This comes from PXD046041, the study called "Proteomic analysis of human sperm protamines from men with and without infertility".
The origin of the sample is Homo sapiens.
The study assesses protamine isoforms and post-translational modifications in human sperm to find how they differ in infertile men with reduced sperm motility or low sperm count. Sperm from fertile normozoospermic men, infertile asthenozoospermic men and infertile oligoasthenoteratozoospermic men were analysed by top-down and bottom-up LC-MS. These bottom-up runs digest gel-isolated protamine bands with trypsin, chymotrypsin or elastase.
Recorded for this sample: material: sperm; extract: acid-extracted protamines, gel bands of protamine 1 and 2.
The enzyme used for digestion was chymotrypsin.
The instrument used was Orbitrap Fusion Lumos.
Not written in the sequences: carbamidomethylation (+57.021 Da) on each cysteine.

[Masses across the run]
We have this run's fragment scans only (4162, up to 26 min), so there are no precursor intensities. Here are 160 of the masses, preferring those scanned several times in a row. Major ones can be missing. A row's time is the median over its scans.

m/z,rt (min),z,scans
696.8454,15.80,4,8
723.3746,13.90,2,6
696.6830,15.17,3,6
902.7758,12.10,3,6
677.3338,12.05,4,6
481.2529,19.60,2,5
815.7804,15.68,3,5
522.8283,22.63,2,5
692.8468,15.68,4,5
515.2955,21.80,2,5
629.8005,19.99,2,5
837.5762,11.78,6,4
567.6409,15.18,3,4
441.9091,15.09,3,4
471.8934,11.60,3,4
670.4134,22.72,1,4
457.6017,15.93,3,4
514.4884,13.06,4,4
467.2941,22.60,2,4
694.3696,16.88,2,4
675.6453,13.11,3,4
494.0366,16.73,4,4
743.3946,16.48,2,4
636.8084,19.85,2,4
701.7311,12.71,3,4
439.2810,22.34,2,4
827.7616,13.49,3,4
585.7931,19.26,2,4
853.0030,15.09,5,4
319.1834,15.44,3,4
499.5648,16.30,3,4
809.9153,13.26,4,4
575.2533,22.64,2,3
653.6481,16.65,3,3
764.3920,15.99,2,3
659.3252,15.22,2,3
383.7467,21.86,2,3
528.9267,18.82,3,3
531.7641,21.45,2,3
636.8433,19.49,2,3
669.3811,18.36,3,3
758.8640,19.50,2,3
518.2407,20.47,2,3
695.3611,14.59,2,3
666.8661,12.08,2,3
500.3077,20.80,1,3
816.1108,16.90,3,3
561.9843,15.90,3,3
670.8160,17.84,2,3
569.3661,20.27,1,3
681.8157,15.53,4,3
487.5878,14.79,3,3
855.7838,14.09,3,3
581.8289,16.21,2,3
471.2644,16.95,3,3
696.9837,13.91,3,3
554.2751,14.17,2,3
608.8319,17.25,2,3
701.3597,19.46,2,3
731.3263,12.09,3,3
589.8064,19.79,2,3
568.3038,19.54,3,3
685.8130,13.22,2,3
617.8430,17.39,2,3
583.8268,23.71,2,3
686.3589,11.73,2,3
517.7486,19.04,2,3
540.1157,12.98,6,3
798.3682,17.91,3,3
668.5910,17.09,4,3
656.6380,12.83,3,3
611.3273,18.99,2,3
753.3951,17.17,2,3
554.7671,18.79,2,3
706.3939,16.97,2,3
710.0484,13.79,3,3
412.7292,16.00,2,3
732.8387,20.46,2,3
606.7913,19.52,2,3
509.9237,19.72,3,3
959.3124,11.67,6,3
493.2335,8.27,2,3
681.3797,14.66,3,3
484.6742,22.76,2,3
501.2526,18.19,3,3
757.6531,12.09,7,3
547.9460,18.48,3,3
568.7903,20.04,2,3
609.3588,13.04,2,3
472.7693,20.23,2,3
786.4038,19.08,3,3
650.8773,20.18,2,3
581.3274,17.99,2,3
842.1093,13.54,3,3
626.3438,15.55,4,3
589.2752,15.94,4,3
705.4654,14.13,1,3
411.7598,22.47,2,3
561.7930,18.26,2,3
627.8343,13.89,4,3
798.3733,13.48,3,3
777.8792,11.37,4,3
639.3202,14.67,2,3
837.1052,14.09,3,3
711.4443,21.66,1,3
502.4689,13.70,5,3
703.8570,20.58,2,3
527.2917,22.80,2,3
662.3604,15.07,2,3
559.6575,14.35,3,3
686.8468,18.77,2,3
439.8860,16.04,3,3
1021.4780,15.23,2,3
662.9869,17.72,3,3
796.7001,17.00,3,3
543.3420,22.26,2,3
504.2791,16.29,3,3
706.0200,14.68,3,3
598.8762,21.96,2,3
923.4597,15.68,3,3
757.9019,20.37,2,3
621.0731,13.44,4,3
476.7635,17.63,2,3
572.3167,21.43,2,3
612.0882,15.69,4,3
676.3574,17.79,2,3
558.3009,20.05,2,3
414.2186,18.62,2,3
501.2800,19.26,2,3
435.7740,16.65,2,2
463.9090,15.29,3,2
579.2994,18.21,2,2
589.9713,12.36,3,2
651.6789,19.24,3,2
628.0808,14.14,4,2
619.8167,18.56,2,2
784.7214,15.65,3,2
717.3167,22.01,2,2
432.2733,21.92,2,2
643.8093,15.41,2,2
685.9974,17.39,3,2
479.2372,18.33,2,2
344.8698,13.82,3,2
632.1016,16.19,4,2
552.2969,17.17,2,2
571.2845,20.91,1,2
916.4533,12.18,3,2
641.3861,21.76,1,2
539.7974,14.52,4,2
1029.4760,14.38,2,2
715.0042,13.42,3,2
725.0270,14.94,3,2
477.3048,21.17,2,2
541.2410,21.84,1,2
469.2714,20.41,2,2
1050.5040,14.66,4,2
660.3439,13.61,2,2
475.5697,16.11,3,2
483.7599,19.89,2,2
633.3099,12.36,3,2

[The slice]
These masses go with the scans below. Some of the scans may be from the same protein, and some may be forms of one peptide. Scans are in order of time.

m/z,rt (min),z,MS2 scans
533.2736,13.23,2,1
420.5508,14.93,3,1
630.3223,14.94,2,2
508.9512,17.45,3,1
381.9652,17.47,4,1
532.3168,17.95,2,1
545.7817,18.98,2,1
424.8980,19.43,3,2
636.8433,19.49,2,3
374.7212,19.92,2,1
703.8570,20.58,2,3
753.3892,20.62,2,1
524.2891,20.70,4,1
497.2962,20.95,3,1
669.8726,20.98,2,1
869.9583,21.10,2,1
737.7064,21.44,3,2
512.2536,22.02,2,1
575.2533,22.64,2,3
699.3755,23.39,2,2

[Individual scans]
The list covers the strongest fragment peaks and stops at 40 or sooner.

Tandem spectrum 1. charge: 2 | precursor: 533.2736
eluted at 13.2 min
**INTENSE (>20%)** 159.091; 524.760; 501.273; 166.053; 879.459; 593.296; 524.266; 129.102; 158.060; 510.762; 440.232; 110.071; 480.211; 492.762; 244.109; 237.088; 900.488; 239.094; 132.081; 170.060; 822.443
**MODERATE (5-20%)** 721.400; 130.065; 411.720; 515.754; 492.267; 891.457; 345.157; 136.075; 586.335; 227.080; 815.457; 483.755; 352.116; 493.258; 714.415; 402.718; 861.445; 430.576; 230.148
Ranking:
  WGTKIKDAM[+15.9949]	0.99
Protein: Chymotrypsinogen A (P00766, Bos taurus), a common contaminant
Peak assignments: imm(W) at 159.091, y1 at 166.053, internal TK at 230.148, y2 at 237.088, b2 at 244.109, b3 at 345.157, y3 at 352.116, y7-H2O++ at 402.718, y7++ at 411.720, y8++ at 440.232, y4 at 480.211, parent-CH4SO++ at 501.273, parent-H2O++ at 524.266, parent-NH3++ at 524.760, b5 at 586.335, y5 at 593.296, y6 at 721.400, y8-CH4SO at 815.457, y7 at 822.443, y8-H2O at 861.445, y8 at 879.459, b8 at 900.488

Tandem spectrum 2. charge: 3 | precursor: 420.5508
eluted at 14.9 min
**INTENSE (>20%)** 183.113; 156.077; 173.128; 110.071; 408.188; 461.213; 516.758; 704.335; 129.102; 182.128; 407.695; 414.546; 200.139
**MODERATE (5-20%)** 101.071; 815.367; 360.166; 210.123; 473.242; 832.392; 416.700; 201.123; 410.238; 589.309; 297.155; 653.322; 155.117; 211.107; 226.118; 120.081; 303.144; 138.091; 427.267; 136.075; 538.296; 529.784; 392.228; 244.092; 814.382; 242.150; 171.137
Ranking:
  QVSLQDKTGFH	0.99
Protein: Chymotrypsinogen A (P00766, Bos taurus) (or a close relative), a common contaminant
Peak assignments: a1 at 101.071, imm(H) at 110.071, imm(F) at 120.081, y1 at 156.077, internal SL-CO at 173.128, internal SL-H2O at 183.113, a2 at 200.139, internal SL at 201.123, b2-H2O at 210.123, b2-NH3 at 211.107, internal LQ at 242.150, internal QD at 244.092, b3-H2O at 297.155, y2 at 303.144, y3 at 360.166, y7-H2O++ at 407.695, y7-NH3++ at 408.188, b4-H2O at 410.238, parent-H2O+++ at 414.546, y7++ at 416.700, y4 at 461.213, y8++ at 473.242, y9++ at 516.758, b5-H2O at 538.296, y5 at 589.309, b6-H2O at 653.322, y6 at 704.335, y7-H2O at 814.382, y7-NH3 at 815.367, y7 at 832.392

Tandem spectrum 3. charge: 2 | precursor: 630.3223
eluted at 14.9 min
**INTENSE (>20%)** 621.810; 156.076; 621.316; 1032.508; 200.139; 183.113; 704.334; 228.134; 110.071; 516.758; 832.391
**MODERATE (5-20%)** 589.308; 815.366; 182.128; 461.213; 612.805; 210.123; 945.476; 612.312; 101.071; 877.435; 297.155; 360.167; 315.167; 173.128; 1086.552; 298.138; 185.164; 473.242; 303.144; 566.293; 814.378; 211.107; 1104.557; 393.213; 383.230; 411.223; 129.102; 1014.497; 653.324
The same neutral mass as scan 2, at another charge and at about the same time. Shared peaks include that scan's y2, y3, y4, y5, y6, y7, y8++ and y9++.
Ranking:
  QVSLQDKTGFH	0.99
Protein: Chymotrypsinogen A (P00766, Bos taurus) (or a close relative), a common contaminant
Peak assignments: a1 at 101.071, imm(H) at 110.071, y1 at 156.076, a2 at 200.139, b2-H2O at 210.123, b2-NH3 at 211.107, b2 at 228.134, b3-H2O at 297.155, b3-NH3 at 298.138, y2 at 303.144, b3 at 315.167, y3 at 360.167, b4-NH3 at 411.223, y4 at 461.213, y8++ at 473.242, y9++ at 516.758, y10++ at 566.293, y5 at 589.308, parent-H2O++ at 621.316, parent-NH3++ at 621.810, b6-H2O at 653.324, y6 at 704.334, y7-H2O at 814.378, y7-NH3 at 815.366, y7 at 832.391, y8 at 945.476, y9-H2O at 1014.497, y9 at 1032.508, b10-H2O at 1086.552, b10 at 1104.557

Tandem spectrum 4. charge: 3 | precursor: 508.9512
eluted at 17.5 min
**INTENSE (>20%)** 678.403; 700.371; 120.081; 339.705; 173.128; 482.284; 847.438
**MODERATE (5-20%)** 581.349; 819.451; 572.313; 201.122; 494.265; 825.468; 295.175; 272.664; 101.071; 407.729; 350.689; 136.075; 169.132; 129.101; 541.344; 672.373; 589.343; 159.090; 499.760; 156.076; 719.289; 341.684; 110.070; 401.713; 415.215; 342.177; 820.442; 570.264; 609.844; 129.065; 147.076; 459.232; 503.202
Ranking:
  SSRAGLQFPVGRIH	0.90
Peak assignments: imm(Q) at 101.071, imm(H) at 110.070, imm(F) at 120.081, internal AG at 129.065, a2 at 147.076, y1 at 156.076, y6++ at 339.705, b7-H2O++ at 341.684, b7-NH3++ at 342.177, b7++ at 350.689, b8-H2O++ at 415.215, b5 at 459.232, y4 at 482.284, b6 at 572.313, y5 at 581.349, a7 at 672.373, y6 at 678.403, b7 at 700.371, y7 at 825.468, b8 at 847.438

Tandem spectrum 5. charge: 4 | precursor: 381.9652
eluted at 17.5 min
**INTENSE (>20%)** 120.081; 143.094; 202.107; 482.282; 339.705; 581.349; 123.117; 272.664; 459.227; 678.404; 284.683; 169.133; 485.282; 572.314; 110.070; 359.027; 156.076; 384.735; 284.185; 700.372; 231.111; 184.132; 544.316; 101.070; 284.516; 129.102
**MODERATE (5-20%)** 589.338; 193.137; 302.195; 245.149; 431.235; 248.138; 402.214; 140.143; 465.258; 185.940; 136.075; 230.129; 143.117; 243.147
Same neutral mass as scan 4, at another charge and at about the same time. Recurring here: that scan's b5, b6, b7, y1, y4, y5, y6 and y6++.
Ranking:
  SSRAGLQFPVGRIH	0.90
Peak assignments: imm(Q) at 101.070, imm(H) at 110.070, imm(F) at 120.081, y1 at 156.076, y6++ at 339.705, b4 at 402.214, a5 at 431.235, b5 at 459.227, y4-NH3 at 465.258, y4 at 482.282, a6 at 544.316, b6 at 572.314, y5 at 581.349, y6 at 678.404, b7 at 700.372

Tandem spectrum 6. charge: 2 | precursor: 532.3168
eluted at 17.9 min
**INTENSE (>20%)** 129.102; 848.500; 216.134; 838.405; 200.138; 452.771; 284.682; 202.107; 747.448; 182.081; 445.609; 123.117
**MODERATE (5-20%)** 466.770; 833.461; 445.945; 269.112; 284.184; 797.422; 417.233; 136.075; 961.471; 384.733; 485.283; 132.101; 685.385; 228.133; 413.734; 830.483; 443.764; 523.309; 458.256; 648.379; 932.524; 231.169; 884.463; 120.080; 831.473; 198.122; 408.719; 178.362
Ranking:
  SKTVRFNVL	0.99
Protein: Small ribosomal subunit protein uS17 (RPS11, P62280)
Peak assignments: imm(F) at 120.080, y1 at 132.101, b2-H2O at 198.122, b2 at 216.134, y2 at 231.169, b7-NH3++ at 408.719, b7++ at 417.233, b8-NH3++ at 458.256, b8++ at 466.770, parent-H2O++ at 523.309, y5 at 648.379, y6 at 747.448, y7-H2O at 830.483, y7-NH3 at 831.473, b7 at 833.461, y7 at 848.500, b8 at 932.524

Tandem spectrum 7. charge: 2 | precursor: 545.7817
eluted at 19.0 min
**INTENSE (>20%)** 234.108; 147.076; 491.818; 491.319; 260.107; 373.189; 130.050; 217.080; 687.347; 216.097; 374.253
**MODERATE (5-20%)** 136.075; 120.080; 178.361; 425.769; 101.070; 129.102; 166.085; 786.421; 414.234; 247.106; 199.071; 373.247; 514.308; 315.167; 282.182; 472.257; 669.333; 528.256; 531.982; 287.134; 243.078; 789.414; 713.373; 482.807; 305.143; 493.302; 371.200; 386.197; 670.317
Ranking:
  VCIVTNVASQ	0.99
Protein: Phospholipid hydroperoxide glutathione peroxidase GPX4 (GPX4, P36969)
Peak assignments: imm(Q) at 101.070, y1-NH3 at 130.050, y1 at 147.076, y2-H2O at 216.097, y2-NH3 at 217.080, y2 at 234.108, b2 at 260.107, y3-H2O at 287.134, y3 at 305.143, internal VTN at 315.167, b3 at 373.189, y4-H2O at 386.197, internal VTNV at 414.234, b4 at 472.257, b6-H2O at 669.333, b6-NH3 at 670.317, b6 at 687.347, b7 at 786.421

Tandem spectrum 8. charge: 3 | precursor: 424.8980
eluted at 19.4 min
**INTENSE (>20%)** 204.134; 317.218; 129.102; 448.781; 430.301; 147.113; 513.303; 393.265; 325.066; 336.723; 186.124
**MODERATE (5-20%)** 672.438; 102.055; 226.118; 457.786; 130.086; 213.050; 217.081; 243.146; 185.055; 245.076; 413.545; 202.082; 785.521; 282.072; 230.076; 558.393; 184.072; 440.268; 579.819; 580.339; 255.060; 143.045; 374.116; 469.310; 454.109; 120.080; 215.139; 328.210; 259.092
Ranking: no peptide assigned

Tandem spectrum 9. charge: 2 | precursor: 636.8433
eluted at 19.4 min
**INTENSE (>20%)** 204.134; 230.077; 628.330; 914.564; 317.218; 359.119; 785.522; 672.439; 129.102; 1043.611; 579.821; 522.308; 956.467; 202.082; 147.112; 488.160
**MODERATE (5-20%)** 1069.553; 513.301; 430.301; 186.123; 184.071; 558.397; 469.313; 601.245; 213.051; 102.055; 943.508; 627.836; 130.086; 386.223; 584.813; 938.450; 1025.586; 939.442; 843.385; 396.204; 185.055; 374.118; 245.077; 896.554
Ranking: no confident match

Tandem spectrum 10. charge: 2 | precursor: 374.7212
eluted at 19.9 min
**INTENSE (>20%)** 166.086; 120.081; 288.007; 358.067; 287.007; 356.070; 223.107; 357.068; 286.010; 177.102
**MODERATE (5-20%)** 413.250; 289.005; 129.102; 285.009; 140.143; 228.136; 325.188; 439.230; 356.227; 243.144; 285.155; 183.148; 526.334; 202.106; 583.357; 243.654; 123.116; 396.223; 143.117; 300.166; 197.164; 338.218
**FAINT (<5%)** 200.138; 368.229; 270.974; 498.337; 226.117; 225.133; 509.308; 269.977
Ranking:
  KNIGLGF	0.99
Protein: Small ribosomal subunit protein uS17 (RPS11, P62280)
Peak assignments: imm(F) at 120.081, y1 at 166.086, internal NI-CO at 200.138, y2 at 223.107, b2-H2O at 225.133, b2-NH3 at 226.117, internal NI at 228.136, b2 at 243.144, internal NIG at 285.155, b3-H2O at 338.218, b3 at 356.227, b4-NH3 at 396.223, b4 at 413.250, a5 at 498.337, b5-NH3 at 509.308, b5 at 526.334, b6 at 583.357

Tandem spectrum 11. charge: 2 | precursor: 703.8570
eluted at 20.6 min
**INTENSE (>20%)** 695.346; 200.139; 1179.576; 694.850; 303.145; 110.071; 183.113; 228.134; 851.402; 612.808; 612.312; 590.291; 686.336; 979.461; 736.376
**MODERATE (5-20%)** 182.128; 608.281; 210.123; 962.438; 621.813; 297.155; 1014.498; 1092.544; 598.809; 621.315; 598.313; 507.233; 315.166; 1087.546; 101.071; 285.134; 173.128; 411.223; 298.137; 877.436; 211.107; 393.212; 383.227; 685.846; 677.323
Compared with scan 2, this peptide measures about 147.07 Da heavier. Shifted by that mass: that scan's y1 to 303.145 (y2 here), y3 to 507.233 (y4 here), y4 to 608.281 (y5 here), y5 to 736.376 (y6 here), y6 to 851.402 (y7 here).
Ranking:
  QVSLQDKTGFHF	0.99
Protein: Chymotrypsinogen A (P00766, Bos taurus) (or a close relative), a common contaminant
Peak assignments: a1 at 101.071, imm(H) at 110.071, a2 at 200.139, b2-H2O at 210.123, b2-NH3 at 211.107, b2 at 228.134, y2-H2O at 285.134, b3-H2O at 297.155, b3-NH3 at 298.137, y2 at 303.145, b3 at 315.166, b4-NH3 at 411.223, y4 at 507.233, y10++ at 590.291, y5 at 608.281, b11-H2O++ at 612.312, b11-NH3++ at 612.808, b11++ at 621.315, b11++ iso1 at 621.813, parent-H2O++ at 694.850, parent-NH3++ at 695.346, y6 at 736.376, y7 at 851.402, y8-NH3 at 962.438, y8 at 979.461, b10-NH3 at 1087.546, y9 at 1092.544, y10 at 1179.576

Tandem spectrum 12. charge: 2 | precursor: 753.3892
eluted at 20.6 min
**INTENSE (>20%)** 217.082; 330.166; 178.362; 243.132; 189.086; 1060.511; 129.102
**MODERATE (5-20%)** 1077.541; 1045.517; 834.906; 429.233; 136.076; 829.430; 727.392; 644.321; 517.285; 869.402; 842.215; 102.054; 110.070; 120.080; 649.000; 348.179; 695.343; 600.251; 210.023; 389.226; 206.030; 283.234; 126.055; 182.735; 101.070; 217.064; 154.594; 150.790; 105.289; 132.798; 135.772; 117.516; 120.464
Ranking:
  SELVQSGKSEISEL	0.99
Protein: Keratin, type I cytoskeletal 14 (KRT14, P02533) (or a close relative), a common contaminant
Peak assignments: imm(Q) at 101.070, imm(E) at 102.054, a2 at 189.086, b2 at 217.082, y2-H2O at 243.132, b3 at 330.166, y3 at 348.179, b4 at 429.233, b6 at 644.321, b8 at 829.430, b10 at 1045.517, y10-NH3 at 1060.511, y10 at 1077.541

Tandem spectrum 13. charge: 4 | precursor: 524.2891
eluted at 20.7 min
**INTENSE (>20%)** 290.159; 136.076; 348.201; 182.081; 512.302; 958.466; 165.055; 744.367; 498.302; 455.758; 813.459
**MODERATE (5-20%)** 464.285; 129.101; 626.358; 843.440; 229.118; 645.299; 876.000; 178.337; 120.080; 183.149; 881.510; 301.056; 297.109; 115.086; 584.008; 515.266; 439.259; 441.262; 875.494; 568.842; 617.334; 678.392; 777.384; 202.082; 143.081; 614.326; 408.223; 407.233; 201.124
Ranking:
  AAKNKTGAAPIIDVVRSGYY	0.99
Protein: Large ribosomal subunit protein uL15 (RPL27A, P46776)
Peak assignments: a2 at 115.086, imm(Y) at 136.076, b2 at 143.081, y1 at 182.081, internal ID-CO at 201.124, internal ID at 229.118, b9++ at 407.233, internal PIID at 439.259, b10++ at 455.758, b11++ at 512.302, b12++ at 568.842, b18+++ at 584.008, b13++ at 626.358, y5 at 645.299, y6 at 744.367, b9 at 813.459, y7 at 843.440, b18++ at 875.494, b18++ iso1 at 876.000, y8 at 958.466

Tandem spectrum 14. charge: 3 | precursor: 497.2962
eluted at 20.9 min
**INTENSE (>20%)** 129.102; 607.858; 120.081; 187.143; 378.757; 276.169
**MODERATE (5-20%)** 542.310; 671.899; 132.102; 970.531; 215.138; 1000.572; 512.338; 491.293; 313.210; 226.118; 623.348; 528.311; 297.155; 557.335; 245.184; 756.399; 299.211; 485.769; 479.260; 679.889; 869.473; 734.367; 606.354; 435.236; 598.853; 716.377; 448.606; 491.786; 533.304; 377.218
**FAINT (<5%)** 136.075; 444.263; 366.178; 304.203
Ranking:
  FKTIEDLRNKII	0.50
  FKTIEDLRNKIL	0.50
Protein: Keratin, type I cytoskeletal 14 (KRT14, P02533) (or a close relative), a common contaminant
Peak assignments (first sequence): imm(F) at 120.081, y1 at 132.102, y3++ at 187.143, internal TI at 215.138, y2 at 245.184, b2 at 276.169, b3 at 377.218, y6++ at 378.757, parent-H2O+++ at 491.293, y8-H2O++ at 491.786, y9++ at 557.335, y10-H2O++ at 598.853, y10++ at 607.858, b10++ at 623.348, y11++ at 671.899, b11++ at 679.889, b6 at 734.367, y8 at 1000.572

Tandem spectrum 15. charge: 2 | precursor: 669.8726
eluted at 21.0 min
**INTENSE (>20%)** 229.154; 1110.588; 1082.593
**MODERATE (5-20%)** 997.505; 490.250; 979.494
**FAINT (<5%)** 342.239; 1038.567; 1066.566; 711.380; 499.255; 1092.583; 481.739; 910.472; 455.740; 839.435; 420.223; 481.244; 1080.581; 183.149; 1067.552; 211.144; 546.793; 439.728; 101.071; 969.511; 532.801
Ranking:
  TPDRLQQASLPL	0.90
Protein: Chymotrypsinogen A (P00766, Bos taurus), a common contaminant
Peak assignments: imm(Q) at 101.071, y2-H2O at 211.144, y2 at 229.154, y3 at 342.239, b7++ at 420.223, b8++ at 455.740, b9-H2O++ at 490.250, b9++ at 499.255, b10-H2O++ at 546.793, b6 at 711.380, b7 at 839.435, b8 at 910.472, a9 at 969.511, b9-H2O at 979.494, b9 at 997.505, a10 at 1082.593, b10-H2O at 1092.583, b10 at 1110.588

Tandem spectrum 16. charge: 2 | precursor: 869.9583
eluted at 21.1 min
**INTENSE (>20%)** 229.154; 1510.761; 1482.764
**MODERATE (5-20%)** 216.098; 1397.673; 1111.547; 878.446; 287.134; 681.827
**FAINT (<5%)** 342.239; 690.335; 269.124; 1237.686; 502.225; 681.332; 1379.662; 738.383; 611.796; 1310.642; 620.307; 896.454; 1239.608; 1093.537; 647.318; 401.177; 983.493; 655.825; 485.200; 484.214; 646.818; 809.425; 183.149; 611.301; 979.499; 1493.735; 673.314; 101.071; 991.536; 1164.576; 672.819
Compared with scan 15, this peptide measures about 400.17 Da heavier. Shared peaks include that scan's y2 and y3. Shifted by that mass, divided by the ion's charge: that scan's b6 to 1111.547 (b10 here), b7 to 1239.608 (b11 here), b7++ to 620.307 (b11++ here), b8 to 1310.642 (b12 here), b8++ to 655.825 (b12++ here).
Ranking:
  TNANTPDRLQQASLPL	0.99
Protein: Chymotrypsinogen A (P00766, Bos taurus), a common contaminant
Peak assignments: imm(Q) at 101.071, b2 at 216.098, y2 at 229.154, b3-H2O at 269.124, b3 at 287.134, y3 at 342.239, b4 at 401.177, b5-H2O at 484.214, b5-NH3 at 485.200, b5 at 502.225, b11-H2O++ at 611.301, b11-NH3++ at 611.796, b11++ at 620.307, b12-H2O++ at 646.818, b12-NH3++ at 647.318, b12++ at 655.825, b13-H2O++ at 690.335, internal PDRLQQ at 738.383, b9 at 983.493, b10-H2O at 1093.537, b10 at 1111.547, y11 at 1237.686, b11 at 1239.608, b12 at 1310.642, b13-H2O at 1379.662, b13 at 1397.673, a14 at 1482.764, b14-NH3 at 1493.735, b14 at 1510.761

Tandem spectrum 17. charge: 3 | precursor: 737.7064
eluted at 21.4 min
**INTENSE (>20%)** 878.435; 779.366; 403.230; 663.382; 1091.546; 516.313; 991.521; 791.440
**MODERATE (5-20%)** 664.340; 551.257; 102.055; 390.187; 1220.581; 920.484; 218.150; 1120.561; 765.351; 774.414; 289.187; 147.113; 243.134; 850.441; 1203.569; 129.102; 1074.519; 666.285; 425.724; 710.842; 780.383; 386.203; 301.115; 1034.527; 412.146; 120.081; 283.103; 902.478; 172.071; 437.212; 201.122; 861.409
Ranking:
  LGEHNIDVLEGNEQFINAAK	0.90
Protein: Trypsin (P00761, Sus scrofa), a common contaminant
Peak assignments: imm(E) at 102.055, imm(F) at 120.081, y1-H2O at 129.102, y1 at 147.113, internal GN at 172.071, y2-NH3 at 201.122, y2 at 218.150, internal LE at 243.134, internal EGN-H2O at 283.103, y3 at 289.187, internal EGN at 301.115, y4-NH3 at 386.203, b7++ at 390.187, y4 at 403.230, b4 at 437.212, y5 at 516.313, b5 at 551.257, y6 at 663.382, b6 at 664.340, b13++ at 710.842, y7-NH3 at 774.414, b7 at 779.366, y7 at 791.440, a8 at 850.441, b8-NH3 at 861.409, b8 at 878.435, y8-H2O at 902.478, y8 at 920.484, b9 at 991.521, y9 at 1034.527, y10-NH3 at 1074.519, y10 at 1091.546, b10 at 1120.561, y11-NH3 at 1203.569, y11 at 1220.581

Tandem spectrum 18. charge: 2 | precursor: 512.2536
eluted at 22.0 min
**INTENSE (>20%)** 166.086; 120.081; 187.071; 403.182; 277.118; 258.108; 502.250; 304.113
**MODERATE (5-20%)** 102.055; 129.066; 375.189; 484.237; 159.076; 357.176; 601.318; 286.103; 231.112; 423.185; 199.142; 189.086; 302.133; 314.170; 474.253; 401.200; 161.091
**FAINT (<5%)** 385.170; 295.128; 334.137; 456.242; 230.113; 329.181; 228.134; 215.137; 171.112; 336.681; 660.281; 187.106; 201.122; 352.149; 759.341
Ranking:
  TSDVVVAGEF	0.99
Protein: Chymotrypsinogen A (P00766, Bos taurus) (or a close relative), a common contaminant
Peak assignments: imm(E) at 102.055, imm(F) at 120.081, internal AG at 129.066, internal GE-CO at 159.076, a2 at 161.091, y1 at 166.086, internal VA at 171.112, internal GE at 187.071, b2 at 189.086, internal VV at 199.142, internal VAG at 228.134, internal AGE at 258.108, y2-H2O at 277.118, b3-H2O at 286.103, y2 at 295.128, internal SDV at 302.133, b3 at 304.113, internal DVV at 314.170, y3-H2O at 334.137, y3 at 352.149, internal VAGE at 357.176, a4 at 375.189, b4-H2O at 385.170, internal SDVV at 401.200, b4 at 403.182, y4 at 423.185, a5 at 474.253, b5-H2O at 484.237, b5 at 502.250, b6 at 601.318

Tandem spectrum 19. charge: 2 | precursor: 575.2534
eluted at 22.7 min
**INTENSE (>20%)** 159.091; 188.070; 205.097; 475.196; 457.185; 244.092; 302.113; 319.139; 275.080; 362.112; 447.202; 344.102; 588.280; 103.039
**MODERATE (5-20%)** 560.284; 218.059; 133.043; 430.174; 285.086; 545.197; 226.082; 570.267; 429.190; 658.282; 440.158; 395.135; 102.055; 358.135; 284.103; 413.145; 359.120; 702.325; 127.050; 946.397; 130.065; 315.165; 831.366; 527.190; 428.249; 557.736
Ranking:
  CGGSLINENW	0.99
Protein: Chymotrypsinogen A (P00766, Bos taurus), a common contaminant
Peak assignments: imm(E) at 102.055, a1 at 133.043, imm(W) at 159.091, y1 at 205.097, b2 at 218.059, internal NE-H2O at 226.082, internal NE at 244.092, b3 at 275.080, y2-NH3 at 302.113, internal GGSL at 315.165, y2 at 319.139, b4-H2O at 344.102, internal NEN at 358.135, b4 at 362.112, internal SLIN at 428.249, y3-H2O at 430.174, a5 at 447.202, b5-H2O at 457.185, b5 at 475.196, y4-NH3 at 545.197, a6 at 560.284, b6-H2O at 570.267, b6 at 588.280, y5-NH3 at 658.282, b7 at 702.325, b8 at 831.366

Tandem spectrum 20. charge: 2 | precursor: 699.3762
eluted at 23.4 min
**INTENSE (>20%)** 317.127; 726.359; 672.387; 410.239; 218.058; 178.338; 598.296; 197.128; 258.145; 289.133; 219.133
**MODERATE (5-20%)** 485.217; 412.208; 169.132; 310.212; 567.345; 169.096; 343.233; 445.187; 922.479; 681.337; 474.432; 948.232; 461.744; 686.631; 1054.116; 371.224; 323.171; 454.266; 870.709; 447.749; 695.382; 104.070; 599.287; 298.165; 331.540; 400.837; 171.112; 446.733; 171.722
Ranking:
  CGVPAIQPVLSGLS	0.99
Protein: Chymotrypsinogen A (P00766, Bos taurus), a common contaminant
Peak assignments: internal PA at 169.096, internal VP-CO at 169.132, internal GL at 171.112, internal VP at 197.128, b2 at 218.058, y2 at 219.133, y3-H2O at 258.145, a3 at 289.133, internal PVL at 310.212, b3 at 317.127, internal LSGL at 371.224, internal PAIQ at 410.239, internal PVLSG at 454.266, b5 at 485.217, internal PVLSGL at 567.345, b6 at 598.296, y7 at 672.387, b7 at 726.359, b9 at 922.479

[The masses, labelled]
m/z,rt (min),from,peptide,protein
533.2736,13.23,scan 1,WGTKIKDAM[+15.9949],"Chymotrypsinogen A (P00766) of Bos taurus, a contaminant"
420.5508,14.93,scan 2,QVSLQDKTGFH,"Chymotrypsinogen A (P00766) of Bos taurus (or a close relative), a contaminant"
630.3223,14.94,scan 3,QVSLQDKTGFH,"Chymotrypsinogen A (P00766) of Bos taurus (or a close relative), a contaminant"
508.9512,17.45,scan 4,SSRAGLQFPVGRIH,-
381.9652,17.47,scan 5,SSRAGLQFPVGRIH,-
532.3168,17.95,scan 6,SKTVRFNVL,RPS11
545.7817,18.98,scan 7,VCIVTNVASQ,GPX4
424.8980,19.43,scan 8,unassigned,-
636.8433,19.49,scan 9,unassigned,-
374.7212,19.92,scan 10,KNIGLGF,RPS11
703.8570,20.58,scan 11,QVSLQDKTGFHF,"Chymotrypsinogen A (P00766) of Bos taurus (or a close relative), a contaminant"
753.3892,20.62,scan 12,SELVQSGKSEISEL,"KRT14 (or a close relative), a contaminant"
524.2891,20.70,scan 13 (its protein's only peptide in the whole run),AAKNKTGAAPIIDVVRSGYY,RPL27A (rests on one peptide)
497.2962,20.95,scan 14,FKTIEDLRNKII (I or L uncertain),"KRT14 (or a close relative), a contaminant"
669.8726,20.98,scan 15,TPDRLQQASLPL,"Chymotrypsinogen A (P00766) of Bos taurus, a contaminant"
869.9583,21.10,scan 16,TNANTPDRLQQASLPL,"Chymotrypsinogen A (P00766) of Bos taurus, a contaminant"
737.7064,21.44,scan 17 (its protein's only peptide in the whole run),LGEHNIDVLEGNEQFINAAK,"Trypsin (P00761) of Sus scrofa, a contaminant (rests on one peptide)"
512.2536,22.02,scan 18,TSDVVVAGEF,"Chymotrypsinogen A (P00766) of Bos taurus (or a close relative), a contaminant"
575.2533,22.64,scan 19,CGGSLINENW,"Chymotrypsinogen A (P00766) of Bos taurus, a contaminant"
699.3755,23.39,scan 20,CGVPAIQPVLSGLS,"Chymotrypsinogen A (P00766) of Bos taurus, a contaminant"

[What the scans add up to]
- Scans 1, 2, 3, 11, 15, 16, 18, 19 and 20: 8 peptides of Chymotrypsinogen A (P00766, Bos taurus), a common contaminant. These scans cover residues 1-14, 30-51, 62-71, 147-162 and 172-180 of its 245 residues. 3 of the peptides could also come from a close relative.
- Scans 6 and 10: 2 peptides of Small ribosomal subunit protein uS17 (RPS11, P62280). These scans cover residues 38-44 and 135-143 of its 158 residues.
- Scans 12 and 14: 2 peptides of Keratin, type I cytoskeletal 14 (KRT14, P02533), a common contaminant. These scans cover residues 166-177 and 321-334 of its 472 residues. Each could also come from a close relative.